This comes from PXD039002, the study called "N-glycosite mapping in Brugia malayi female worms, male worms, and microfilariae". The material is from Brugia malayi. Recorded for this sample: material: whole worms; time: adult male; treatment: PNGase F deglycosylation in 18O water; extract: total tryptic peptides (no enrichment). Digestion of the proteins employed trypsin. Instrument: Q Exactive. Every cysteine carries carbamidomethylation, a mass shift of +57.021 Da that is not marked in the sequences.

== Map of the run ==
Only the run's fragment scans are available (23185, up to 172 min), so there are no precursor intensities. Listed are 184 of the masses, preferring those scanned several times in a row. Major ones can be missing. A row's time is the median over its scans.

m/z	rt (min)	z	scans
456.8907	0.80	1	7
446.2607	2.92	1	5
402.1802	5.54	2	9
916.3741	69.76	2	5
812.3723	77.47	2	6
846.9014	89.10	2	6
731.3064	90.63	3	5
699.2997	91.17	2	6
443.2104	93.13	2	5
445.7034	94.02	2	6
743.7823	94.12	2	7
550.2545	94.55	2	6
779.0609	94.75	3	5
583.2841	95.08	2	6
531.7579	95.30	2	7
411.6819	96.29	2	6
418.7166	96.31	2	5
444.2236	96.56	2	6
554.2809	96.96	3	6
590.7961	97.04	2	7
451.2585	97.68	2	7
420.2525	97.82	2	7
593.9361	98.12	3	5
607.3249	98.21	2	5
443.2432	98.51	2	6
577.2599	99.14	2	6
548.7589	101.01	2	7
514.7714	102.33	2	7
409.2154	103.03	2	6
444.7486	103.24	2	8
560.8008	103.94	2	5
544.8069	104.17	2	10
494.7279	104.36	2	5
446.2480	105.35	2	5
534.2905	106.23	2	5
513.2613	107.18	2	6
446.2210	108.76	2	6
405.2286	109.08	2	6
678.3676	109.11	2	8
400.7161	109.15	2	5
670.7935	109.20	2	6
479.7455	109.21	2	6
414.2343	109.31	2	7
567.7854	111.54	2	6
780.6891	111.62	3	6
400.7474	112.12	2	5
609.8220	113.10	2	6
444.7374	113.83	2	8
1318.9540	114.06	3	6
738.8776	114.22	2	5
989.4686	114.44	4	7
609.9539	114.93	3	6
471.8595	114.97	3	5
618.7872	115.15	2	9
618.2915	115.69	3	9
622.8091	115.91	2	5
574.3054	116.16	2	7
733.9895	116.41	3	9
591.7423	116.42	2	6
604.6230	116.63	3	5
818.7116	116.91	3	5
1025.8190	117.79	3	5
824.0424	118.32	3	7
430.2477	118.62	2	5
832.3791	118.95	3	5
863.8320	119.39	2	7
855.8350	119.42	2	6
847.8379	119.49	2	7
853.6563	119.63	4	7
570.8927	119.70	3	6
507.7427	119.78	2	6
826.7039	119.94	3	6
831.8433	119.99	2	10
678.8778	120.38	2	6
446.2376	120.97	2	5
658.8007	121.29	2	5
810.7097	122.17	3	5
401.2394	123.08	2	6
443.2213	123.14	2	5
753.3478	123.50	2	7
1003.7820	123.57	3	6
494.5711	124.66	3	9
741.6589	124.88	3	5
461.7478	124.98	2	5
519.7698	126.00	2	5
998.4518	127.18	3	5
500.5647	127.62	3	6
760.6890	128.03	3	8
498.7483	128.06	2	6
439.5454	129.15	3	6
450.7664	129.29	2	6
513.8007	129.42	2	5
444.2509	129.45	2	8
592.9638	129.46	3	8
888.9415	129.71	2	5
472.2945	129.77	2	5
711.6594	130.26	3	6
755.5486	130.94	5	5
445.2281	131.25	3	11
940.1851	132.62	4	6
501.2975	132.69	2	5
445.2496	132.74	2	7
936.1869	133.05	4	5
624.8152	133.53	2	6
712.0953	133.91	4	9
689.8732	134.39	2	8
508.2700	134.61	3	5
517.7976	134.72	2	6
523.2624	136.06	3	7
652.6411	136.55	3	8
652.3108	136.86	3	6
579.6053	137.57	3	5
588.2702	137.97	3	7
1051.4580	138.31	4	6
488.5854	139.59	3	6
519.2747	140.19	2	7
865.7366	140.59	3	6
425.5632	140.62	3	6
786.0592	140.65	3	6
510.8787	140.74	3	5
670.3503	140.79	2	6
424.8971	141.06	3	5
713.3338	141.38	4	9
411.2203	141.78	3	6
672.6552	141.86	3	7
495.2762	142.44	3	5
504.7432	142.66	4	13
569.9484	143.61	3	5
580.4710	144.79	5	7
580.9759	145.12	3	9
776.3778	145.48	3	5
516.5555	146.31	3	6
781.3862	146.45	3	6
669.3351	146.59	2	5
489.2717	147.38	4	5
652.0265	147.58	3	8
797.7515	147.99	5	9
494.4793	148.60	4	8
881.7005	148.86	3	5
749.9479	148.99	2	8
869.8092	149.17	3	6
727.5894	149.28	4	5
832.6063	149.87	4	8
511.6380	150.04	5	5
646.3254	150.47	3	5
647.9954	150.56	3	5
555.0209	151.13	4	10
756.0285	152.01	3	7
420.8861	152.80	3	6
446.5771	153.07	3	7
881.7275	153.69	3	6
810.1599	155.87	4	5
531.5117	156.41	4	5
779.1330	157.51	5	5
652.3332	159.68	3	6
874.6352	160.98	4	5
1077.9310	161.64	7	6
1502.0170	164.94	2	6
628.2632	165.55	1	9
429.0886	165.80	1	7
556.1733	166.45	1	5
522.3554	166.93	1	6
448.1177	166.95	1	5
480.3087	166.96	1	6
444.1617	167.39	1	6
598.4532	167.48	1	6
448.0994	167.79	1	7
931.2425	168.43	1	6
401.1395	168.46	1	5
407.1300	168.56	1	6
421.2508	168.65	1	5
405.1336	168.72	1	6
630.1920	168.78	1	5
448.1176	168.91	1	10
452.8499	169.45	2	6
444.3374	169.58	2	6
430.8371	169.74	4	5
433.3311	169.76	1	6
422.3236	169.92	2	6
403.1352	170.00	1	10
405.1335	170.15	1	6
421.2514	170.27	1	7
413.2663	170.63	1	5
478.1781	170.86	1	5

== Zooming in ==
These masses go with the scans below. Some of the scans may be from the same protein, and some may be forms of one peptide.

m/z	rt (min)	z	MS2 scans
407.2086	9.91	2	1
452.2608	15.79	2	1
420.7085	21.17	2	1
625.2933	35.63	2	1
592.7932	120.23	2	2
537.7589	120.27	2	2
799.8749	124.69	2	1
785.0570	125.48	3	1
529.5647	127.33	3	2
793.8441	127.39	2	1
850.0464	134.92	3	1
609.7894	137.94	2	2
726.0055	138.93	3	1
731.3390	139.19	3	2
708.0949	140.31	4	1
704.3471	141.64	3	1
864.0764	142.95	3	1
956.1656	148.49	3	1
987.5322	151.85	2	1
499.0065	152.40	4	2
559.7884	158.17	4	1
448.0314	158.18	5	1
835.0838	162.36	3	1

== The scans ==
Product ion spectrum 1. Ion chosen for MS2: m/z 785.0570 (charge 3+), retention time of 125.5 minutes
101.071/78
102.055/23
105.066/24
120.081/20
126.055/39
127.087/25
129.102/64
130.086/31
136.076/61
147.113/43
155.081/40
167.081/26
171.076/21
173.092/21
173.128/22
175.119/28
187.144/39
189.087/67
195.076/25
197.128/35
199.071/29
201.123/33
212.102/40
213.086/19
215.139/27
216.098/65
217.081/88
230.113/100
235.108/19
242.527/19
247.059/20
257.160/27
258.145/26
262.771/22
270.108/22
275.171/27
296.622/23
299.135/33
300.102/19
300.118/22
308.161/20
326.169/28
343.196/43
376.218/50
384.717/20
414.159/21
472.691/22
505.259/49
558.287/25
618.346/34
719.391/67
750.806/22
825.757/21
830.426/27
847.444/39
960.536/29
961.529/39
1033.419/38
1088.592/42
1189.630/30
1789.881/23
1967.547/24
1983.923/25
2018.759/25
Identified fragments:
m/z 217.081: b2
m/z 101.071: imm(Q)
m/z 189.087: a2
m/z 719.391: y6
m/z 129.102: y1-H2O
m/z 376.218: y3
m/z 505.259: y4
m/z 343.196: int LTQ
m/z 147.113: y1
m/z 1088.592: y9
m/z 847.444: y7
m/z 1033.419: b10-H2O
m/z 618.346: y5
m/z 130.086: y1-NH3
m/z 1189.630: y10
m/z 960.536: y8
m/z 199.071: b2-H2O
m/z 275.171: y2
m/z 830.426: y7-NH3
m/z 257.160: y2-H2O
m/z 258.145: y2-NH3
m/z 102.055: imm(E)
m/z 414.159: b4-H2O
Peptide: SESQMTNTTALTQIQTIETQK (secure, 99%)
Protein: Uncharacterized protein (Bm10580, A0A4E9FPS8)

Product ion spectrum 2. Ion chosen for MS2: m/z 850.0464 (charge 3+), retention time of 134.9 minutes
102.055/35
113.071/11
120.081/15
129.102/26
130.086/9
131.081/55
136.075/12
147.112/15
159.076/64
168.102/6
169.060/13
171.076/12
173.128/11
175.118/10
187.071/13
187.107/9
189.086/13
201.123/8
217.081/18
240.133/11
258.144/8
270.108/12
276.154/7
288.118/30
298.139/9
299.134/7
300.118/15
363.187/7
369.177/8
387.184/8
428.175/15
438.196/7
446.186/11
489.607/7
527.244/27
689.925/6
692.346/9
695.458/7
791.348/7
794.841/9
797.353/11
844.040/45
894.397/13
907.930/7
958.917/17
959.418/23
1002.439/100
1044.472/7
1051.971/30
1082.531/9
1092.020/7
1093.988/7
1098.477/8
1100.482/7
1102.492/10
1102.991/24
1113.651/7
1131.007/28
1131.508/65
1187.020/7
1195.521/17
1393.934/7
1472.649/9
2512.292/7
Identified fragments:
m/z 1002.439: y17^2+
m/z 1131.508: y20^2+ M+1
m/z 159.076: b2
m/z 131.081: a2
m/z 844.040: parent-H2O^3+
m/z 102.055: imm(E)
m/z 1051.971: y18^2+
m/z 288.118: b3
m/z 1131.007: y20^2+
m/z 527.244: b6-H2O
m/z 129.102: y1-H2O
m/z 1102.991: y19^2+ M+1
m/z 959.418: y16^2+ M+1
m/z 217.081: int SE
m/z 1195.521: y21^2+
m/z 958.917: y16^2+
m/z 147.112: y1
m/z 428.175: b5-H2O
m/z 120.081: imm(F)
m/z 187.071: int EG
m/z 894.397: y15^2+
m/z 189.086: int SE-CO
m/z 169.060: int EG-H2O
m/z 270.108: b3-H2O
m/z 173.128: int TV-CO
m/z 446.186: b5
m/z 797.353: y21^3+
m/z 1102.492: y19^2+
m/z 187.107: int VS
m/z 692.346: y6
m/z 1472.649: y12
m/z 1082.531: y9
m/z 130.086: y1-NH3
m/z 387.184: int EGTV
m/z 258.144: y2-H2O
m/z 201.123: int TV
m/z 363.187: y3
m/z 1187.020: y21-NH3^2+
m/z 1093.988: y19-NH3^2+
m/z 276.154: y2
Peptide: SAEGTVSETVDTCEKFDSEISEK (secure, 99%)
Protein: Uncharacterized protein (Bm10580, A0A4E9FPS8)

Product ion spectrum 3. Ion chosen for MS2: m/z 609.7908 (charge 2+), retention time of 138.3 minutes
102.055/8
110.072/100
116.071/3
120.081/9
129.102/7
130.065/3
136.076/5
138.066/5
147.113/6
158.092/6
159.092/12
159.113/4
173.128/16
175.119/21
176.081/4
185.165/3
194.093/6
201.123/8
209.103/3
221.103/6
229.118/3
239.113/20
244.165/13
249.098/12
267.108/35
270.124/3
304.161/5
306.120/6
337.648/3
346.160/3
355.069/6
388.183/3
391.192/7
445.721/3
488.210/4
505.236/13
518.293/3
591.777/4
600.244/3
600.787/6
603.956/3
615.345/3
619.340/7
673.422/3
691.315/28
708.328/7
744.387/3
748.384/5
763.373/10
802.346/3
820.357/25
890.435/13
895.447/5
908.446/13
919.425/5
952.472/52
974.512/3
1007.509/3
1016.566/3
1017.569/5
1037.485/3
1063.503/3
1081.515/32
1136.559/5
Identified fragments:
m/z 110.072: imm(H)
m/z 952.472: y8
m/z 267.108: b2
m/z 1081.515: y9
m/z 175.119: y1
m/z 239.113: a2
m/z 249.098: b2-H2O
m/z 120.081: imm(F)
m/z 102.055: imm(E)
m/z 619.340: y5
m/z 600.787: parent-H2O^2+
m/z 158.092: y1-NH3
m/z 306.120: b3-H2O
m/z 748.384: y6
m/z 304.161: y2
m/z 895.447: y7
m/z 1063.503: y9-H2O
m/z 600.244: b5
m/z 518.293: y4
m/z 388.183: y3-NH3
Peptide: HEGFETLTER (secure, 99%)
Protein: Uncharacterized protein (Bm10580, A0A4E9FPS8)
Likely co-fragmented peptide: VLAHDGDLSVEWNSER, 3+, precursor 609.63. Ions: y3 391.192, y4 505.236, y5 691.315, b7 708.328, y6 820.357, b9 908.446, y7 919.425, b10 1007.509, b11 1136.559

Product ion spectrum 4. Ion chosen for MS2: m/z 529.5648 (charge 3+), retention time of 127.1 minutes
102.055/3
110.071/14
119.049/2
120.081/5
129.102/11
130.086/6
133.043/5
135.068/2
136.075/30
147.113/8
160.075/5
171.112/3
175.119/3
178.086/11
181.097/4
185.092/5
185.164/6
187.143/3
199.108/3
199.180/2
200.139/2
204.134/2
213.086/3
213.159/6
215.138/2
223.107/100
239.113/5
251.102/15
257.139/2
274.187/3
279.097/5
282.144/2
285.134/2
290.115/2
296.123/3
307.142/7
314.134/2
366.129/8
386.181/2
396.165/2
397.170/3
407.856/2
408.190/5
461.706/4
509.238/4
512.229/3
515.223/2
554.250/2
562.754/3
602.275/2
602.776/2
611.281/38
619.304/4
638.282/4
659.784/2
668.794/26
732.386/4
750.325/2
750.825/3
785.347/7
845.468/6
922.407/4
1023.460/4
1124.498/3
Identified fragments:
m/z 223.107: a2
m/z 611.281: y10^2+
m/z 136.075: imm(Y)
m/z 668.794: y11^2+
m/z 251.102: b2
m/z 110.071: imm(H)
m/z 129.102: y1-H2O
m/z 147.113: y1
m/z 366.129: b3
m/z 785.347: y6
m/z 307.142: y2
m/z 130.086: y1-NH3
m/z 133.043: imm(C(cam))
m/z 185.092: int DP-CO
m/z 408.190: y3
m/z 120.081: imm(F)
m/z 239.113: int TH
m/z 279.097: int YD
m/z 922.407: y7
m/z 181.097: int PT-H2O
m/z 461.706: y7^2+
m/z 1023.460: y8
m/z 509.238: y4
m/z 638.282: y5
m/z 199.108: int PT
m/z 512.229: y8^2+
m/z 296.123: int DPT-H2O
m/z 562.754: y9^2+
m/z 171.112: int PT-CO
m/z 1124.498: y9
m/z 102.055: imm(E)
m/z 213.086: int DP
m/z 750.825: y12^2+ M+1
m/z 285.134: int HF
m/z 314.134: int DPT
m/z 257.139: int HF-CO
m/z 407.856: y10^3+
m/z 659.784: y11-H2O^2+
m/z 386.181: int THF
m/z 602.776: y10-H2O^2+ M+1
m/z 290.115: y2-NH3
m/z 515.223: int THFE
m/z 602.275: y10-H2O^2+
m/z 750.325: y12^2+
Peptide: SYDPTTHFETTCK (secure, 99%)
Protein: Rab GDP dissociation inhibitor (bma-gdi-1, A0A0H5S9N2)

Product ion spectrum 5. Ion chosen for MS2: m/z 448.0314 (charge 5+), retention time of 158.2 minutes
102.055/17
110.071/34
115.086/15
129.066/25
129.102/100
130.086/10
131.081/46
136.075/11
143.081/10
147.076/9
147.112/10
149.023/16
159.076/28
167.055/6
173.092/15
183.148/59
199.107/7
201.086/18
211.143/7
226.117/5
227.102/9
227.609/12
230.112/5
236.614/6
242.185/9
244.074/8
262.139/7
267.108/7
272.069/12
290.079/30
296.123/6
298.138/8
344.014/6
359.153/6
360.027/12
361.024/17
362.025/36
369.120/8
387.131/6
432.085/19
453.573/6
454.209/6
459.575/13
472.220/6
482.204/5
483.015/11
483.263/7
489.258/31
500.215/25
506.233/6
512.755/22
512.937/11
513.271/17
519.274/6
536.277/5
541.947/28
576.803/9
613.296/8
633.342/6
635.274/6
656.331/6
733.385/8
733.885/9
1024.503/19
Identified fragments:
m/z 129.102: y1-H2O
m/z 110.071: imm(H)
m/z 489.258: y13^3+
m/z 290.079: b2
m/z 541.947: y15^3+
m/z 500.215: b4
m/z 512.755: y9^2+
m/z 1024.503: y9
m/z 513.271: y14^3+ M+1
m/z 102.055: a1
m/z 272.069: b2-H2O
m/z 512.937: y14^3+
m/z 130.086: y1-NH3
m/z 147.112: y1
m/z 733.885: y13^2+ M+1
m/z 576.803: y10^2+
m/z 298.138: int PEA
m/z 733.385: y13^2+
m/z 369.120: b3-H2O
m/z 613.296: b5
m/z 262.139: y2
m/z 656.331: y5
m/z 635.274: int PEAAHE
m/z 359.153: int SAAE
m/z 506.233: int PEAAH
m/z 633.342: y11^2+
m/z 519.274: y4
m/z 472.220: a4
m/z 387.131: b3
m/z 230.112: int SAA
m/z 482.204: b4-H2O
Peptide: ECPILSAAEIKPEAAHEKDK (secure, 99%)
Protein: Uncharacterized protein (Bm10580, A0A4E9FPS8)

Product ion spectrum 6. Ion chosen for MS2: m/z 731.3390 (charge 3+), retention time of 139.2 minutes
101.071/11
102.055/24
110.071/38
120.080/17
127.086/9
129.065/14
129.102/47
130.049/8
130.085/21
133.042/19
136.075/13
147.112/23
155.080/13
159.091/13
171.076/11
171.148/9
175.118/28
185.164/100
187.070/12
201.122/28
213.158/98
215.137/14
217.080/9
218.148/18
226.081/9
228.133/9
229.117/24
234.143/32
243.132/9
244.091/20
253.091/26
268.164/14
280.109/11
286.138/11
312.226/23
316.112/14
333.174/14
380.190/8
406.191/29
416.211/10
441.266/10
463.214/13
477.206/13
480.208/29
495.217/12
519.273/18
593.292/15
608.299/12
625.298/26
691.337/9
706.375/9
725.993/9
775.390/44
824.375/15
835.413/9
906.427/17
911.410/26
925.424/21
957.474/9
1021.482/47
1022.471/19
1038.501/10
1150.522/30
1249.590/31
Identified fragments:
m/z 129.102: y1-H2O
m/z 110.071: imm(H)
m/z 234.143: y2
m/z 406.191: y4
m/z 911.410: y9
m/z 102.055: a1
m/z 147.112: y1
m/z 925.424: b8
m/z 130.085: y1-NH3
m/z 519.273: y5
m/z 824.375: y8
m/z 215.137: a2
m/z 477.206: b4-H2O
m/z 463.214: b8^2+
m/z 608.299: b5
m/z 495.217: b4
m/z 286.138: int IGD
m/z 1038.501: b9
m/z 691.337: b6-H2O
m/z 243.132: b2
m/z 380.190: b3
Peptide: EIHDITTDLNESSM(ox)AIGDSK (secure, 99%)
Protein: Uncharacterized protein (Bm10580, A0A4E9FPS8)
Likely co-fragmented peptide: LVVEGEELIM(ox)DAK, 2+, precursor 731.38. Ions: b2 213.158, y2 218.148, b3 312.226, y3 333.174, b4 441.266, y4 480.208, y5 593.292, y6 706.375, y7 835.413, y9 1021.482, y10 1150.522, y11 1249.590

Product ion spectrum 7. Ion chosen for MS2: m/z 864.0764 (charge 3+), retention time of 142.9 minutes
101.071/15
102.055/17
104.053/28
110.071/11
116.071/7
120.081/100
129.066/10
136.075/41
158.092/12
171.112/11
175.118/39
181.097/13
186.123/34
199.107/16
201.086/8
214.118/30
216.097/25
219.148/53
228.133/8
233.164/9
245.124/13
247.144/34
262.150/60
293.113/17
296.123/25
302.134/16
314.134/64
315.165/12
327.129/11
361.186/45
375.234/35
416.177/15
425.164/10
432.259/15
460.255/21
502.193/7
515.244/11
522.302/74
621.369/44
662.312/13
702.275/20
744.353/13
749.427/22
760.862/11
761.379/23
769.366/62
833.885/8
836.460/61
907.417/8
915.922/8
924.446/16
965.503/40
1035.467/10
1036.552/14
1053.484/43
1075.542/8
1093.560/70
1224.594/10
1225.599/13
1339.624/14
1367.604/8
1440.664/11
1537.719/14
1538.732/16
Identified fragments:
m/z 120.081: imm(F)
m/z 522.302: y4
m/z 1093.560: y10
m/z 314.134: int PTD
m/z 769.366: y14^2+
m/z 836.460: y7
m/z 262.150: y2
m/z 219.148: a2
m/z 361.186: b3
m/z 621.369: y5
m/z 1053.484: b9
m/z 136.075: imm(Y)
m/z 965.503: y8
m/z 175.118: y1
m/z 375.234: y3
m/z 247.144: b2
m/z 186.123: int VN-CO
m/z 214.118: int VN
m/z 104.053: imm(M)
m/z 296.123: int PTD-H2O
m/z 216.097: int SQ
m/z 761.379: b7
m/z 749.427: y6
m/z 460.255: b4
m/z 102.055: imm(E)
m/z 293.113: int YE
m/z 199.107: int PT
m/z 924.446: b8
m/z 302.134: int VSD
m/z 1538.732: y14 M+1
m/z 416.177: int NVSD
m/z 101.071: imm(Q)
m/z 432.259: a4
m/z 1339.624: y12
m/z 1537.719: y14
m/z 1225.599: y11 M+1
m/z 245.124: y2-NH3
m/z 662.312: b6
m/z 181.097: int PT-H2O
m/z 744.353: b7-NH3
m/z 315.165: int SQV
m/z 158.092: y1-NH3
m/z 1440.664: y13
m/z 171.112: int PT-CO
m/z 1224.594: y11
m/z 129.066: int GA
m/z 1035.467: b9-H2O
m/z 228.133: int QV
m/z 833.885: y15^2+
m/z 201.086: int AE
m/z 907.417: b8-NH3
m/z 1075.542: y10-H2O
m/z 502.193: int PTDMG
Peptide: FVNVSDVYEPTDMGAESQVFISR (secure, 99%)
Protein: Rab GDP dissociation inhibitor (bma-gdi-1, A0A0H5S9N2)

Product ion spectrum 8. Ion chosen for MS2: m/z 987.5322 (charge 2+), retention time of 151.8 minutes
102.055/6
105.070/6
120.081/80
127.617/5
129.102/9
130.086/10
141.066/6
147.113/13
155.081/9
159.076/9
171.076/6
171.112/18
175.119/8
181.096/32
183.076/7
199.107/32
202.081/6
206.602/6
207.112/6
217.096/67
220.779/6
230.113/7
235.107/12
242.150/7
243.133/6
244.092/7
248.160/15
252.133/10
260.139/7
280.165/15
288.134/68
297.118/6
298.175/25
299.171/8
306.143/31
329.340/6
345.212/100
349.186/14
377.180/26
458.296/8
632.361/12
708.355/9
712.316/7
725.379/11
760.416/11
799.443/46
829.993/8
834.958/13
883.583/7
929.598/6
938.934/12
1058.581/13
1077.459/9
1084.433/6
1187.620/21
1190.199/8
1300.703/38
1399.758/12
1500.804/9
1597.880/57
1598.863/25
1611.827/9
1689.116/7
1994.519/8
Identified fragments:
m/z 345.212: y3
m/z 120.081: imm(F)
m/z 288.134: b3-H2O
m/z 217.096: b2-H2O
m/z 1597.880: y15
m/z 799.443: y15^2+
m/z 1300.703: y12
m/z 181.096: int PT-H2O
m/z 199.107: int PT
m/z 306.143: b3
m/z 377.180: b4
m/z 298.175: int PTV
m/z 1187.620: y11
m/z 171.112: int PT-CO
m/z 280.165: int PTV-H2O
m/z 248.160: y2
m/z 349.186: a4
m/z 1058.581: y10
m/z 834.958: y16^2+
m/z 147.113: y1
m/z 235.107: b2
m/z 632.361: y6
m/z 760.416: y7
m/z 130.086: y1-NH3
m/z 129.102: y1-H2O
m/z 159.076: int SA
m/z 1611.827: b16-H2O
m/z 458.296: y4
m/z 299.171: int NAL
m/z 244.092: int EN
m/z 230.113: int SAA
m/z 242.150: int LQ
m/z 102.055: imm(E)
m/z 243.133: int LE
m/z 207.112: a2
m/z 141.066: int SA-H2O
Peptide: FSAAPTVLENALQSSIPTK (secure, 99%)
Protein: Uncharacterized protein (Bm10580, A0A4E9FPS8)

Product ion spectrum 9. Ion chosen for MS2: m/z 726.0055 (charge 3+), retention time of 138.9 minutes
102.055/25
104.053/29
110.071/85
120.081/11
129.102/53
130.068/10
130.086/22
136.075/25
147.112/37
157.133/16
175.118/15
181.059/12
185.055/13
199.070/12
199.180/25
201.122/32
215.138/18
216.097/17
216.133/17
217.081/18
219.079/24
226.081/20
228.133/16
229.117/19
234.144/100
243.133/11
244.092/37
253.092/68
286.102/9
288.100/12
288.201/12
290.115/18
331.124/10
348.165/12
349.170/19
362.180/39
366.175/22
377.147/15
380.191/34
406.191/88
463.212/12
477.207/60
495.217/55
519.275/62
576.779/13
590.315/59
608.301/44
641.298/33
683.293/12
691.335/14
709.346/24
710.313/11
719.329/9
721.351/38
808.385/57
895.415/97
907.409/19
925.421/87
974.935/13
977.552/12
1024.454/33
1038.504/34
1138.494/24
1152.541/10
Against scan 6, the neutral mass is about 16.00 Da lighter. Shared peaks include scan 6's b5, b8, b8^2+, b9, y1, y2, y4 and y5. Moved by the same mass: that scan's y8 to 808.385, y9 to 895.415.
Identified fragments:
m/z 234.144: y2
m/z 895.415: y9
m/z 406.191: y4
m/z 925.421: b8
m/z 110.071: imm(H)
m/z 253.092: int HD
m/z 519.275: y5
m/z 477.207: b4-H2O
m/z 590.315: y6
m/z 808.385: y8
m/z 495.217: b4
m/z 129.102: y1-H2O
m/z 608.301: b5
m/z 362.180: b3-H2O
m/z 721.351: y7
m/z 147.112: y1
m/z 244.092: int NE
m/z 1038.504: b9
m/z 380.191: b3
m/z 641.298: b11^2+
m/z 1024.454: y10
m/z 201.122: int DI-CO
m/z 104.053: imm(M)
m/z 102.055: a1
m/z 709.346: b6
m/z 219.079: int SM
m/z 1138.494: y11
m/z 366.175: int IHD
m/z 130.086: y1-NH3
m/z 226.081: int NE-H2O
m/z 349.170: y3
m/z 229.117: int DI
m/z 907.409: b8-H2O
m/z 215.138: a2
m/z 290.115: int SMA
m/z 217.081: int TD
m/z 216.097: int NE-CO
m/z 216.133: y2-H2O
m/z 228.133: int LN
m/z 377.147: int SSMA
m/z 691.335: b6-H2O
m/z 576.779: b10^2+
m/z 463.212: b8^2+
m/z 199.070: int TD-H2O
m/z 243.133: b2
m/z 1152.541: b10
m/z 331.124: int NES
m/z 719.329: b13-H2O^2+
Peptide: EIHDITTDLNESSMAIGDSK (secure, 99%)
Protein: Uncharacterized protein (Bm10580, A0A4E9FPS8)

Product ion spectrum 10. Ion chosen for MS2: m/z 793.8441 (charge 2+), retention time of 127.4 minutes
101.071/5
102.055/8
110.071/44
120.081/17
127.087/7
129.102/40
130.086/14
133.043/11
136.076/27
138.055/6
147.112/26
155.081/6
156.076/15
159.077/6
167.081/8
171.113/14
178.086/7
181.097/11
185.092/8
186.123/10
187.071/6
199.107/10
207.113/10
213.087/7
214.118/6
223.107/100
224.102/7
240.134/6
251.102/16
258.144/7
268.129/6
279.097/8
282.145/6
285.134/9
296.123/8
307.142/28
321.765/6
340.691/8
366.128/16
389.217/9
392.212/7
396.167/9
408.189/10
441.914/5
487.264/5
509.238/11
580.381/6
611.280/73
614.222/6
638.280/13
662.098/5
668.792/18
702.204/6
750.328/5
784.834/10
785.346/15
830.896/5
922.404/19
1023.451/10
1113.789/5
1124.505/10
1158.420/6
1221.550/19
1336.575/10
The same neutral mass as scan 4, in a different charge state and at about the same time. The peaks in common include scan 4's y5, y6, y7, y8, y9, y10^2+, y11^2+ and y12^2+.
Identified fragments:
m/z 223.107: a2
m/z 611.280: y10^2+
m/z 110.071: imm(H)
m/z 129.102: y1-H2O
m/z 307.142: y2
m/z 136.076: imm(Y)
m/z 147.112: y1
m/z 1221.550: y10
m/z 922.404: y7
m/z 668.792: y11^2+
m/z 120.081: imm(F)
m/z 251.102: b2
m/z 366.128: b3
m/z 785.346: y6
m/z 130.086: y1-NH3
m/z 171.113: int PT-CO
m/z 638.280: y5
m/z 509.238: y4
m/z 133.043: imm(C(cam))
m/z 181.097: int PT-H2O
m/z 784.834: parent-H2O^2+
m/z 1023.451: y8
m/z 1124.505: y9
m/z 199.107: int PT
m/z 408.189: y3
m/z 1336.575: y11
m/z 285.134: int HF
m/z 185.092: int DP-CO
m/z 279.097: int YD
m/z 102.055: imm(E)
m/z 213.087: int DP
m/z 750.328: y12^2+
Peptide: SYDPTTHFETTCK (secure, 99%)
Protein: Rab GDP dissociation inhibitor (bma-gdi-1, A0A0H5S9N2)

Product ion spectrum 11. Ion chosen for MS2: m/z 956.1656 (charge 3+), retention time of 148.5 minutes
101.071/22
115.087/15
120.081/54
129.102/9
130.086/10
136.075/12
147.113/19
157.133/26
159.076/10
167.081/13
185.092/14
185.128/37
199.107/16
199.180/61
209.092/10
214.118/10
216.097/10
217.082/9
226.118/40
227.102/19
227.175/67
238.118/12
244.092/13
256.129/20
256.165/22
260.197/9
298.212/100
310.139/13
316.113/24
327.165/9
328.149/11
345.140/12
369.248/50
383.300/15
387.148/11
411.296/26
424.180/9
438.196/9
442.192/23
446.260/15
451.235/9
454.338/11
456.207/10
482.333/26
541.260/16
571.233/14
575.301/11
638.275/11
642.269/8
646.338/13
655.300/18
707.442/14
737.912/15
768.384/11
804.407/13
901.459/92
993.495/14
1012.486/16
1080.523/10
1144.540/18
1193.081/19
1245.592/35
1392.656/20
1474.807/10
Identified fragments:
m/z 298.212: b3
m/z 901.459: y9
m/z 227.175: b2
m/z 199.180: a2
m/z 120.081: imm(F)
m/z 369.248: int IAIA
m/z 226.118: int PQ
m/z 185.128: int IA
m/z 1245.592: y12
m/z 157.133: int IA-CO
m/z 482.333: b5
m/z 411.296: b4
m/z 316.113: int AED
m/z 442.192: int PETN
m/z 256.165: int AIA
m/z 101.071: imm(Q)
m/z 256.129: int PSA
m/z 1392.656: y13
m/z 147.113: y1
m/z 227.102: int PE
m/z 1193.081: y22^2+
m/z 1144.540: y11
m/z 655.300: int PETNVN
m/z 541.260: int PETNV
m/z 199.107: int PE-CO
m/z 1012.486: y10-NH3
m/z 383.300: a4
m/z 446.260: y4
m/z 571.233: int PSAAED
m/z 185.092: int PS
m/z 707.442: b7
m/z 310.139: int PET-H2O
m/z 804.407: y8
m/z 646.338: y6
m/z 167.081: int PS-H2O
m/z 244.092: int DQ
m/z 345.140: int ETN
m/z 238.118: int PSA-H2O
m/z 454.338: a5
m/z 328.149: int PET
m/z 387.148: int AAED
m/z 575.301: y5
m/z 209.092: int PE-H2O
m/z 130.086: y1-NH3
m/z 214.118: int NV
m/z 1080.523: y20^2+
m/z 216.097: int TN
m/z 456.207: int QPET
m/z 159.076: int SA
m/z 327.165: int PSAA
m/z 260.197: y2
m/z 451.235: y9^2+
m/z 217.082: int TD
m/z 129.102: y1-H2O
Peptide: LIAIAPQPETNVNLFTDQPSAAEDALK (secure, 99%)
Protein: Uncharacterized protein (Bm10580, A0A4E9FPS8)

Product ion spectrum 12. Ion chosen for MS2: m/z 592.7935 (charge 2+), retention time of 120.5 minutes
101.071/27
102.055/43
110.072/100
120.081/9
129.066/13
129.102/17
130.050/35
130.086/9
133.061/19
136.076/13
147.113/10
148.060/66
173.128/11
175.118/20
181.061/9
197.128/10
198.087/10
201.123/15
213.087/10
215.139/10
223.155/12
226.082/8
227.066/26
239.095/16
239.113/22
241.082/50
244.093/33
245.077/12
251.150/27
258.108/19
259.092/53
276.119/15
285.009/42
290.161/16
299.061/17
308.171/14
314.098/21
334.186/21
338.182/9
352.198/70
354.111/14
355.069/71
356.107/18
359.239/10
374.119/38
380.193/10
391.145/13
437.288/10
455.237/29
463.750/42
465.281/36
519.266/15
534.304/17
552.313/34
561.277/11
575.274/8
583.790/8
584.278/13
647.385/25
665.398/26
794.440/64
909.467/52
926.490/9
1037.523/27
Identified fragments:
m/z 110.072: imm(H)
m/z 352.198: b3
m/z 148.060: y1
m/z 794.440: b7
m/z 259.092: y2-NH3
m/z 909.467: b8
m/z 102.055: imm(E)
m/z 374.119: y3-NH3
m/z 465.281: b4
m/z 130.050: y1-H2O
m/z 552.313: b5
m/z 244.093: int DQ
m/z 455.237: b8^2+
m/z 101.071: imm(Q)
m/z 251.150: int HL
m/z 1037.523: b9
m/z 227.066: int ED-H2O
m/z 665.398: b6
m/z 647.385: b6-H2O
m/z 239.113: int TH
m/z 334.186: b3-H2O
m/z 258.108: y2-H2O
m/z 534.304: b5-H2O
m/z 519.266: b9^2+
m/z 276.119: y2
m/z 201.123: int LS
m/z 584.278: parent-NH3^2+
m/z 391.145: y3
m/z 223.155: int HL-CO
m/z 245.077: int ED
m/z 173.128: int LS-CO
m/z 437.288: a4
m/z 197.128: b2-H2O
m/z 215.139: b2
m/z 338.182: int HLS
m/z 583.790: parent-H2O^2+
Peptide: ITHLSLEDQE (secure, 99%)
Protein: Rab GDP dissociation inhibitor (bma-gdi-1, A0A0H5S9N2)

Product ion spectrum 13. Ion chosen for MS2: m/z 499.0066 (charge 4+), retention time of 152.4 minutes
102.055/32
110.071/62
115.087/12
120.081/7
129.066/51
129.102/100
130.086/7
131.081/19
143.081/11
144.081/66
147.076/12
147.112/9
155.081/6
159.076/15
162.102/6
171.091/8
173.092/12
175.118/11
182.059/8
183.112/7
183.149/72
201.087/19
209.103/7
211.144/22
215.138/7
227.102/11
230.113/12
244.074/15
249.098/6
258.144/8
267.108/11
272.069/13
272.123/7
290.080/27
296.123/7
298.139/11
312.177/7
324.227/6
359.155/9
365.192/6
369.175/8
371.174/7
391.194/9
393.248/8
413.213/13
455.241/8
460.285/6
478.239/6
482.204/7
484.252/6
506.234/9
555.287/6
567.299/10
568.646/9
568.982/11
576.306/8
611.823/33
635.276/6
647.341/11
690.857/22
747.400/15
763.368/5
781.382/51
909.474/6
Relative to scan 5, the neutral mass is about 243.12 Da lighter. The peaks in common include scan 5's b2 and y1. Moved by the same mass, divided by the ion's charge: scan 5's y5 to 413.213 (y3 here), y9 to 781.382 (y7 here), y9^2+ to 391.194 (y7^2+ here), y10^2+ to 455.241 (y8^2+ here), y13^2+ to 611.823 (y11^2+ here).
Identified fragments:
m/z 129.102: y1-H2O
m/z 110.071: imm(H)
m/z 781.382: y7
m/z 611.823: y11^2+
m/z 102.055: a1
m/z 290.080: b2
m/z 690.857: y13^2+
m/z 747.400: y14^2+
m/z 272.069: b2-H2O
m/z 413.213: y3
m/z 230.113: int SAA
m/z 568.982: y16^3+ M+1
m/z 298.139: int PEA
m/z 647.341: y12^2+
m/z 567.299: y10-H2O^2+
m/z 359.155: int SAAE
m/z 568.646: y16^3+
m/z 147.112: y1
m/z 506.234: int PEAAH
m/z 391.194: y7^2+
m/z 258.144: y2-H2O
m/z 369.175: int PEAA
m/z 455.241: y8^2+
m/z 576.306: y10^2+
m/z 272.123: int AAE
m/z 482.204: b4-H2O
m/z 130.086: y1-NH3
m/z 371.174: int CPI
m/z 555.287: y5
m/z 324.227: int PIL
m/z 484.252: y4
m/z 635.276: int PEAAHE
m/z 909.474: y8
m/z 763.368: y7-H2O
Peptide: ECPILSAAEIKPEAAHEK (secure, 99%)
Protein: Uncharacterized protein (Bm10580, A0A4E9FPS8)

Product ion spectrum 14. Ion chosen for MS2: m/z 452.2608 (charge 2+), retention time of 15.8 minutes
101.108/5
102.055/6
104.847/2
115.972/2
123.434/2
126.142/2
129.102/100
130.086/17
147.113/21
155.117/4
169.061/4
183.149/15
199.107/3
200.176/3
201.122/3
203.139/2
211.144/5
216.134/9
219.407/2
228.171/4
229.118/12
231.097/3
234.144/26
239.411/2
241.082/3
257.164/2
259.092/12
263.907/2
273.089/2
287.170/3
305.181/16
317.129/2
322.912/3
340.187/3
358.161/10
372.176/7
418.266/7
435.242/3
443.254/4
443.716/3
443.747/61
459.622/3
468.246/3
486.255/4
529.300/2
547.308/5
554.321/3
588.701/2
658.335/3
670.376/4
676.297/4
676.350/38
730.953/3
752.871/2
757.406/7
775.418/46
Identified fragments:
m/z 129.102: y1-H2O
m/z 443.747: parent-NH3^2+
m/z 775.418: y7
m/z 676.350: y6
m/z 234.144: y2
m/z 147.113: y1
m/z 130.086: y1-NH3
m/z 305.181: y3
m/z 229.118: int VE
m/z 259.092: int EE
m/z 358.161: int VEE
m/z 216.134: y2-H2O
m/z 757.406: b7
m/z 418.266: y4
m/z 372.176: int EEI
m/z 102.055: imm(E)
m/z 101.108: a1
m/z 547.308: y5
m/z 211.144: b2-NH3
m/z 443.254: parent-H2O^2+
m/z 670.376: b6
m/z 486.255: b4
m/z 228.171: b2
m/z 658.335: y6-H2O
m/z 340.187: b3-NH3
m/z 201.122: y4-NH3^2+
m/z 231.097: int EE-CO
m/z 241.082: int EE-H2O
m/z 200.176: a2
m/z 287.170: y3-H2O
m/z 468.246: b4-H2O
m/z 529.300: y5-H2O
Peptide: KVEEIASK (secure, 99%)
Protein: Uncharacterized protein (Bm10580, A0A4E9FPS8)

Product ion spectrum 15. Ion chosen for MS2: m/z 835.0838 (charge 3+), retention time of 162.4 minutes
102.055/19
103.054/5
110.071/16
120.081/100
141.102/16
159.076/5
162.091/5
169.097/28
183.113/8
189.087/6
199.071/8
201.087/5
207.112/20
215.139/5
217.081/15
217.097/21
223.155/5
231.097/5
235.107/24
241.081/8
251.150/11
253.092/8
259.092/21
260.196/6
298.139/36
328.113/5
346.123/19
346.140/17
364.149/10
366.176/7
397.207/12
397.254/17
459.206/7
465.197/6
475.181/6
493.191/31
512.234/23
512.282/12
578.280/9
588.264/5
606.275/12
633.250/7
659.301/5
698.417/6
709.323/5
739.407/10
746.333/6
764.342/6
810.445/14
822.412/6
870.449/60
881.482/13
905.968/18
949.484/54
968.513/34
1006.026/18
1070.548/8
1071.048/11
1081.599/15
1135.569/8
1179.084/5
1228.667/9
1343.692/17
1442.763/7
Identified fragments:
m/z 120.081: imm(F)
m/z 870.449: y16^2+
m/z 949.484: y18^2+
m/z 298.139: int PAE
m/z 968.513: y9
m/z 493.191: b4
m/z 169.097: int AP
m/z 235.107: b2
m/z 512.234: int PAEVD
m/z 217.097: b2-H2O
m/z 259.092: int EE
m/z 207.112: a2
m/z 346.123: int SEE
m/z 102.055: imm(E)
m/z 1006.026: y19^2+
m/z 905.968: y17^2+
m/z 346.140: b3-H2O
m/z 397.254: y3
m/z 1343.692: y12
m/z 141.102: int AP-CO
m/z 110.071: imm(H)
m/z 217.081: int SE
m/z 1081.599: y10
m/z 810.445: y7
m/z 881.482: y8
m/z 606.275: b5
m/z 397.207: int PAEV
m/z 512.282: y4
m/z 1071.048: y20^2+ M+1
m/z 251.150: int HL
m/z 364.149: b3
m/z 739.407: y6
m/z 1228.667: y11
m/z 578.280: a5
m/z 241.081: int EE-H2O
m/z 253.092: int DH
m/z 199.071: int SE-H2O
m/z 1070.548: y20^2+
m/z 1442.763: y13
m/z 459.206: int SEEI
m/z 366.176: int IDH
m/z 189.087: int SE-CO
m/z 475.181: b4-H2O
m/z 465.197: a4
m/z 764.342: b7
m/z 260.196: y2
m/z 746.333: b7-H2O
m/z 223.155: int HL-CO
m/z 328.113: int SEE-H2O
m/z 159.076: int SA
m/z 201.087: int AE
m/z 588.264: b5-H2O
m/z 231.097: int EE-CO
m/z 659.301: int PAEVDF
Peptide: FSEEISAPAEVDFLSAANIDHLK (secure, 99%)
Protein: Uncharacterized protein (Bm10580, A0A4E9FPS8)

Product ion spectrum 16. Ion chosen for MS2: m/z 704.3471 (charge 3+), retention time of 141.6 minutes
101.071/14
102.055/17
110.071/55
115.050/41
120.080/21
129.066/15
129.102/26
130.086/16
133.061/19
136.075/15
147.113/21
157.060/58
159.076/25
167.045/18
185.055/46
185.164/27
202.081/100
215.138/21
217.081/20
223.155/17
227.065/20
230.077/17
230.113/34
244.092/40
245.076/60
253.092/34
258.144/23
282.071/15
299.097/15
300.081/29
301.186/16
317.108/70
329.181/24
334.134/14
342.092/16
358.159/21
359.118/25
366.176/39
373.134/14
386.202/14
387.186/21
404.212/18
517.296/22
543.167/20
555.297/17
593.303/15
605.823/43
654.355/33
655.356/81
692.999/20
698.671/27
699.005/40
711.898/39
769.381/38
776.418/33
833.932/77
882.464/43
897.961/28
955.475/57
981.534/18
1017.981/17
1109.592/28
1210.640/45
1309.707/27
Identified fragments:
m/z 202.081: b2
m/z 655.356: y12^2+
m/z 833.932: y15^2+
m/z 317.108: b3
m/z 245.076: int DE
m/z 955.475: y17^2+
m/z 110.071: imm(H)
m/z 185.055: b2-NH3
m/z 1210.640: y11
m/z 605.823: y11^2+
m/z 882.464: y7
m/z 699.005: parent-NH3^3+ M+1
m/z 244.092: int DQ
m/z 366.176: int IDH
m/z 711.898: y13^2+
m/z 769.381: y6
m/z 230.113: int TGA
m/z 253.092: int DH
m/z 776.418: y14^2+
m/z 654.355: y5
m/z 300.081: b3-NH3
m/z 1109.592: y10
m/z 897.961: y16^2+
m/z 698.671: parent-NH3^3+
m/z 1309.707: y12
m/z 129.102: y1-H2O
m/z 159.076: int TG
m/z 359.118: int DQD
m/z 329.181: int VTGA
m/z 258.144: y2-H2O
m/z 517.296: y4
m/z 147.113: y1
m/z 387.186: y3-NH3
m/z 358.159: int DEI
m/z 227.065: int DE-H2O
m/z 543.167: b5-NH3
m/z 217.081: int DE-CO
m/z 404.212: y3
m/z 981.534: y8
m/z 102.055: imm(E)
m/z 555.297: y10^2+
m/z 230.077: int ND
m/z 130.086: y1-NH3
m/z 299.097: b3-H2O
m/z 129.066: int GA
m/z 101.071: imm(Q)
m/z 373.134: int QDE
m/z 386.202: y3-H2O
Peptide: SNDQDEIVTGAVIDHIQEK (secure, 99%)
Protein: Uncharacterized protein (Bm10580, A0A4E9FPS8)

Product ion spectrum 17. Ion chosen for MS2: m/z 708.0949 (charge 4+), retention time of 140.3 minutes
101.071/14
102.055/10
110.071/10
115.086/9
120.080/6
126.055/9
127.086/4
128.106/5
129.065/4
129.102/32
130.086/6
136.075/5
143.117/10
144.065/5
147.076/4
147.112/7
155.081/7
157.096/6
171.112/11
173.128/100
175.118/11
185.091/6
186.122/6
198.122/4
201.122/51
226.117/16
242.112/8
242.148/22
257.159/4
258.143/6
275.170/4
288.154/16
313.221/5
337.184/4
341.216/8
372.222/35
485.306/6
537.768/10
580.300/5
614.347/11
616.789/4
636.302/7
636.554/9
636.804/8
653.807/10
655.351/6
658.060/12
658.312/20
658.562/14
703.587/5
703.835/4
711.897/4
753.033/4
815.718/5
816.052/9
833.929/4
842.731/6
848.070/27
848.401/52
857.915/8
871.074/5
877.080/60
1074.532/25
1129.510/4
Identified fragments:
m/z 173.128: a2
m/z 877.080: y24^3+
m/z 848.401: y23^3+ M+1
m/z 201.122: b2
m/z 372.222: y3
m/z 129.102: y1-H2O
m/z 848.070: y23^3+
m/z 658.312: y24^4+ M+1
m/z 226.117: int PQ
m/z 288.154: b3
m/z 101.071: imm(Q)
m/z 658.562: y24^4+ M+2
m/z 658.060: y24^4+
m/z 171.112: int LG
m/z 614.347: y5
m/z 102.055: imm(E)
m/z 143.117: int LG-CO
m/z 816.052: y22^3+ M+1
m/z 636.554: y23^4+ M+1
m/z 636.804: y23^4+ M+2
m/z 857.915: y15^2+
m/z 242.112: int SPG
m/z 147.112: y1
m/z 636.302: y23^4+
m/z 155.081: int PG
m/z 130.086: y1-NH3
m/z 485.306: y4
m/z 186.122: int GK
m/z 258.143: y2-NH3
m/z 185.091: int SP
m/z 157.096: int SP-CO
m/z 815.718: y22^3+
m/z 703.587: parent-H2O^4+
m/z 127.086: int PG-CO
m/z 257.159: y2-H2O
m/z 703.835: parent-NH3^4+
m/z 275.170: y2
m/z 753.033: y20^3+
m/z 198.122: int PQ-CO
Peptide: TVSPGMGKDELGSNDKEEQNVEIPQK (probable, 90%)
Protein: Uncharacterized protein (Bm10580, A0A4E9FPS8)

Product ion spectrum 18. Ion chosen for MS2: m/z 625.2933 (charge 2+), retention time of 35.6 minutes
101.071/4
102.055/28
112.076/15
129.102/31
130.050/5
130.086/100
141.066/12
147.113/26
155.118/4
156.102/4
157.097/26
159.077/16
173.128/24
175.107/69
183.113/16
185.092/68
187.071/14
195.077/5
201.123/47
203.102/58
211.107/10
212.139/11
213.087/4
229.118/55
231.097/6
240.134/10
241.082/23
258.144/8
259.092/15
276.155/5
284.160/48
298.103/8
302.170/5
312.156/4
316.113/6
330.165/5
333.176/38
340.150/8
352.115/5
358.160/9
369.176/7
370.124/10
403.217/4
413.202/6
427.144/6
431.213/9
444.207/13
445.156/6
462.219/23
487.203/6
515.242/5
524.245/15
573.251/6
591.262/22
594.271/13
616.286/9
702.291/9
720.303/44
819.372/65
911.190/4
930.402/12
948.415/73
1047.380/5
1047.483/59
Identified fragments:
m/z 130.086: y1-NH3
m/z 948.415: y8
m/z 175.107: a2
m/z 185.092: b2-H2O
m/z 819.372: y7
m/z 1047.483: y9
m/z 203.102: b2
m/z 229.118: int VE
m/z 284.160: b3-H2O
m/z 201.123: int TV
m/z 720.303: y6
m/z 333.176: y3
m/z 129.102: y1-H2O
m/z 102.055: imm(E)
m/z 147.113: y1
m/z 173.128: int TV-CO
m/z 462.219: y4
m/z 241.082: int EE-H2O
m/z 591.262: y5
m/z 159.077: int EG-CO
m/z 183.113: int TV-H2O
m/z 259.092: int EE
m/z 524.245: y9^2+
m/z 187.071: int EG
m/z 444.207: y4-H2O
m/z 930.402: y8-H2O
m/z 211.107: int VE-H2O
m/z 702.291: y6-H2O
m/z 358.160: int EVE
m/z 431.213: b4
m/z 616.286: parent-H2O^2+
m/z 340.150: int EVE-H2O
m/z 298.103: int EEG-H2O
m/z 258.144: y2-H2O
m/z 413.202: b4-H2O
m/z 231.097: int EE-CO
m/z 573.251: y5-H2O
m/z 445.156: int EEEG
m/z 316.113: int EEG
m/z 487.203: int EVEE
m/z 276.155: y2
m/z 302.170: b3
m/z 330.165: int TVE
m/z 515.242: y9-H2O^2+
m/z 403.217: a4
m/z 312.156: int TVE-H2O
Peptide: TTVEVEEEGEK (secure, 99%)
Protein: Uncharacterized protein (Bm10580, A0A4E9FPS8)

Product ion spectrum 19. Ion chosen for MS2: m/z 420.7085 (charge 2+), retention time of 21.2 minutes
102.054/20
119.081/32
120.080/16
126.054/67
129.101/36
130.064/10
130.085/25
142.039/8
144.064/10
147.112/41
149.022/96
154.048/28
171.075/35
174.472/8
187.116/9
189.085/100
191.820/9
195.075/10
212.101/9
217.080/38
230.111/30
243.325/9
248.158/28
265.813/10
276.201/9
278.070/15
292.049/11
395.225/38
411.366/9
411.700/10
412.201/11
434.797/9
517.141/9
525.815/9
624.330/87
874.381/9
Identified fragments:
m/z 189.085: a2
m/z 624.330: y5
m/z 147.112: y1
m/z 217.080: b2
m/z 395.225: y3
m/z 129.101: y1-H2O
m/z 230.111: int TQ
m/z 248.158: y2
m/z 130.085: y1-NH3
m/z 102.054: imm(E)
m/z 120.080: imm(F)
m/z 411.700: parent-H2O^2+
m/z 212.101: int TQ-H2O
Peptide: SETQFTK (probable, 90%)
Protein: Uncharacterized protein (Bm10580, A0A4E9FPS8)

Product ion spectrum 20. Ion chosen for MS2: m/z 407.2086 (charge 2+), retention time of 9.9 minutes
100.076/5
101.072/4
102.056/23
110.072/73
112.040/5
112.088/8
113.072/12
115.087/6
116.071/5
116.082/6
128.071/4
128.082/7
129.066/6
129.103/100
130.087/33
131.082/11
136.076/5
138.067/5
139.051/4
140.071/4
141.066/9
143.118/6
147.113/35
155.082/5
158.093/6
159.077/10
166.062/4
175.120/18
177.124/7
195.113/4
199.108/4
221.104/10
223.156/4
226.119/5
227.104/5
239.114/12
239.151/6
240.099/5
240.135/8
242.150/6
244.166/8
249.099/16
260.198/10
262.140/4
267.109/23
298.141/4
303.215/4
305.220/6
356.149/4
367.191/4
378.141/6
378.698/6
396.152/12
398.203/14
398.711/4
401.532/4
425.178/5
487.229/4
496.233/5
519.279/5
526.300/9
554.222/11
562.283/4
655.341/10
Identified fragments:
m/z 129.103: y1-H2O
m/z 110.072: imm(H)
m/z 147.113: y1
m/z 130.087: y1-NH3
m/z 102.056: imm(E)
m/z 398.203: parent-H2O^2+
m/z 396.152: int EHE
m/z 131.082: a2
m/z 554.222: b5
m/z 655.341: y5
m/z 159.077: b2
m/z 260.198: y2
m/z 141.066: b2-H2O
m/z 526.300: y4
m/z 378.141: int EHE-H2O
m/z 378.698: y6^2+
m/z 425.178: b4
Peptide: GTEHEIK (secure, 99%)
Protein: Uncharacterized protein (Bm10580, A0A4E9FPS8)

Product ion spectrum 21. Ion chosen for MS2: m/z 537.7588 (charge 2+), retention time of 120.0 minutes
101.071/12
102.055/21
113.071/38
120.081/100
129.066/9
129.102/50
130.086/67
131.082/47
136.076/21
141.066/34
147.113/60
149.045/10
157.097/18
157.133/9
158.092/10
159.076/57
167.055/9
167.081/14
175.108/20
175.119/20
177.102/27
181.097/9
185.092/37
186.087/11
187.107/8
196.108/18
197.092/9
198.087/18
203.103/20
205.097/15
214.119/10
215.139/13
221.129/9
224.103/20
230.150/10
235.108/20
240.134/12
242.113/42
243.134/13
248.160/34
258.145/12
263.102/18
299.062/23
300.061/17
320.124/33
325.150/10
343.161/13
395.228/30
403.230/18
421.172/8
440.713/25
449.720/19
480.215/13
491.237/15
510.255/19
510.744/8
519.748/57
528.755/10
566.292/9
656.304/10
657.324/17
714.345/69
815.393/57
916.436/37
Identified fragments:
m/z 120.081: imm(F)
m/z 714.345: y6
m/z 130.086: y1-NH3
m/z 147.113: y1
m/z 815.393: y7
m/z 159.076: b2
m/z 129.102: y1-H2O
m/z 131.082: a2
m/z 242.113: b3-H2O
m/z 916.436: y8
m/z 185.092: int TT-H2O
m/z 141.066: b2-H2O
m/z 248.160: y2
m/z 320.124: int GFD
m/z 395.228: y3
m/z 177.102: int GF-CO
m/z 235.108: int FD-CO
m/z 175.108: int TT-CO
m/z 203.103: int TT
m/z 449.720: y8-H2O^2+
m/z 510.255: y4
m/z 263.102: int FD
m/z 657.324: y5
m/z 205.097: int GF
m/z 343.161: b4-H2O
m/z 528.755: parent-H2O^2+
m/z 230.150: y2-H2O
m/z 421.172: int TGFD
Peptide: GTTTGFDFTK (secure, 99%)
Protein: Rab GDP dissociation inhibitor (bma-gdi-1, A0A0H5S9N2)

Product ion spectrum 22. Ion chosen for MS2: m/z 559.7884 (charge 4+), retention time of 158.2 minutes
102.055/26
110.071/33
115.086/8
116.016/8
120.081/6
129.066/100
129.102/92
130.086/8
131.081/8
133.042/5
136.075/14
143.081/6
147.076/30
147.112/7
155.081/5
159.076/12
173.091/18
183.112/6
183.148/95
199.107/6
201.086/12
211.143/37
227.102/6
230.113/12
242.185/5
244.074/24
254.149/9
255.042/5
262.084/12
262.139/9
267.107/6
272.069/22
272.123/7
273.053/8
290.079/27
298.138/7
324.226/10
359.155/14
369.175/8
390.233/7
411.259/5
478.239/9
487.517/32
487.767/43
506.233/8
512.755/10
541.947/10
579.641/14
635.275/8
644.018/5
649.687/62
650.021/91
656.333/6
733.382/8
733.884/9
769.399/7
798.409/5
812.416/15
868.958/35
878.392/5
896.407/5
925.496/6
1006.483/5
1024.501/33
Same neutral mass as scan 5, in a different charge state and at about the same time. The peaks in common include scan 5's b2, y1, y2, y5, y9, y9^2+, y13^2+ and y15^3+.
Identified fragments:
m/z 129.102: y1-H2O
m/z 650.021: y18^3+ M+1
m/z 649.687: y18^3+
m/z 487.767: y18^4+ M+1
m/z 868.958: y16^2+
m/z 110.071: imm(H)
m/z 1024.501: y9
m/z 487.517: y18^4+
m/z 290.079: b2
m/z 102.055: a1
m/z 272.069: b2-H2O
m/z 812.416: y15^2+
m/z 359.155: int SAAE
m/z 579.641: y16^3+
m/z 230.113: int SAA
m/z 262.084: a2
m/z 541.947: y15^3+
m/z 512.755: y9^2+
m/z 324.226: int PIL
m/z 262.139: y2
m/z 733.884: y13^2+ M+1
m/z 733.382: y13^2+
m/z 506.233: int PEAAH
m/z 635.275: int PEAAHE
m/z 369.175: int PEAA
m/z 130.086: y1-NH3
m/z 298.138: int PEA
m/z 147.112: y1
m/z 390.233: y3
m/z 272.123: int AAE
m/z 656.333: y5
m/z 925.496: y17^2+
m/z 133.042: imm(C(cam))
m/z 411.259: int PILS
m/z 798.409: y7
m/z 1006.483: y9-H2O
Peptide: ECPILSAAEIKPEAAHEKDK (secure, 99%)
Protein: Uncharacterized protein (Bm10580, A0A4E9FPS8)

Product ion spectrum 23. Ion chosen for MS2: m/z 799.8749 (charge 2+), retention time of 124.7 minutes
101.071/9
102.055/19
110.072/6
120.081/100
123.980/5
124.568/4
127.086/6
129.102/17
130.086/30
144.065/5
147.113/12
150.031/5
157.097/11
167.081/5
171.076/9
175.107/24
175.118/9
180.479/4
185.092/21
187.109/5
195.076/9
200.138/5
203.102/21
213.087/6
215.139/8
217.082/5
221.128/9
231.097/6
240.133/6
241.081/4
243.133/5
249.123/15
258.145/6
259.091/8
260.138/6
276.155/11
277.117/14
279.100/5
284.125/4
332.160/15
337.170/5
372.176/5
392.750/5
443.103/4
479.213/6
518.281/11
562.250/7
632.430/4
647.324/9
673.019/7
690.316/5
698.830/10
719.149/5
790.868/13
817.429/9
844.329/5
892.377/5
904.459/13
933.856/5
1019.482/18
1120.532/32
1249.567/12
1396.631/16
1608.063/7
Identified fragments:
m/z 120.081: imm(F)
m/z 1120.532: y10
m/z 130.086: y1-NH3
m/z 175.107: a2
m/z 203.102: b2
m/z 185.092: b2-H2O
m/z 102.055: imm(E)
m/z 1019.482: y9
m/z 129.102: y1-H2O
m/z 1396.631: y12
m/z 332.160: b3-H2O
m/z 249.123: int TF
m/z 277.117: int FE
m/z 904.459: y8
m/z 790.868: parent-H2O^2+
m/z 1249.567: y11
m/z 147.113: y1
m/z 276.155: y2
m/z 518.281: y4
m/z 698.830: y12^2+
m/z 221.128: int TF-CO
m/z 647.324: y5
m/z 817.429: y7
m/z 215.139: int LE-CO
m/z 259.091: int EE
m/z 562.250: b5-H2O
m/z 479.213: b4
m/z 213.087: int ET-H2O
m/z 258.145: y2-H2O
m/z 231.097: int ET
m/z 690.316: y12-NH3^2+
m/z 372.176: int LEE
m/z 243.133: int LE
m/z 217.082: int TD
m/z 241.081: int EE-H2O
Peptide: TTFETDSGLEELEK (secure, 99%)
Protein: Uncharacterized protein (Bm10580, A0A4E9FPS8)

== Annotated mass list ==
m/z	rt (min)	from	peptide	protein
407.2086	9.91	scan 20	GTEHEIK	Uncharacterized protein (A0A4E9FPS8)
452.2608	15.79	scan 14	KVEEIASK	Uncharacterized protein (A0A4E9FPS8)
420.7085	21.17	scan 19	SETQFTK	Uncharacterized protein (A0A4E9FPS8)
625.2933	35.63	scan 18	TTVEVEEEGEK	Uncharacterized protein (A0A4E9FPS8)
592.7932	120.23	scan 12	ITHLSLEDQE	bma-gdi-1
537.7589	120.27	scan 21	GTTTGFDFTK	bma-gdi-1
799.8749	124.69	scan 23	TTFETDSGLEELEK	Uncharacterized protein (A0A4E9FPS8)
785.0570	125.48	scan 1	SESQMTNTTALTQIQTIETQK	Uncharacterized protein (A0A4E9FPS8)
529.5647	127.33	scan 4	SYDPTTHFETTCK	bma-gdi-1
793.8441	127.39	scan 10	SYDPTTHFETTCK	bma-gdi-1
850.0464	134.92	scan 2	SAEGTVSETVDTCEKFDSEISEK	Uncharacterized protein (A0A4E9FPS8)
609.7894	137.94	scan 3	HEGFETLTER	Uncharacterized protein (A0A4E9FPS8)
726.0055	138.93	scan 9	EIHDITTDLNESSMAIGDSK	Uncharacterized protein (A0A4E9FPS8)
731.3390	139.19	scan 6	EIHDITTDLNESSM(ox)AIGDSK	Uncharacterized protein (A0A4E9FPS8)
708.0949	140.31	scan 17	TVSPGMGKDELGSNDKEEQNVEIPQK	Uncharacterized protein (A0A4E9FPS8)
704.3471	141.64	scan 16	SNDQDEIVTGAVIDHIQEK	Uncharacterized protein (A0A4E9FPS8)
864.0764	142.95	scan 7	FVNVSDVYEPTDMGAESQVFISR	bma-gdi-1
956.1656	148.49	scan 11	LIAIAPQPETNVNLFTDQPSAAEDALK	Uncharacterized protein (A0A4E9FPS8)
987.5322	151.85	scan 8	FSAAPTVLENALQSSIPTK	Uncharacterized protein (A0A4E9FPS8)
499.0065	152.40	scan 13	ECPILSAAEIKPEAAHEK	Uncharacterized protein (A0A4E9FPS8)
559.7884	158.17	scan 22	ECPILSAAEIKPEAAHEKDK	Uncharacterized protein (A0A4E9FPS8)
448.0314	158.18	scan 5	ECPILSAAEIKPEAAHEKDK	Uncharacterized protein (A0A4E9FPS8)
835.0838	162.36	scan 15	FSEEISAPAEVDFLSAANIDHLK	Uncharacterized protein (A0A4E9FPS8)

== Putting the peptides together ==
- Scans 1, 2, 3, 5, 6, 8, 9, 11, 13, 14, 15, 16, 17, 18, 19, 20, 22 and 23: 16 peptides of Uncharacterized protein (Bm10580, A0A4E9FPS8). These scans cover residues 136-149, 204-237, 325-347, 357-364, 460-486, 578-649, 654-710 and 713-732 of its 754 residues.
- Scans 4, 7, 10, 12 and 21: 4 peptides of Rab GDP dissociation inhibitor (bma-gdi-1, A0A0H5S9N2). These scans cover residues 381-416 and 425-444 of its 444 residues.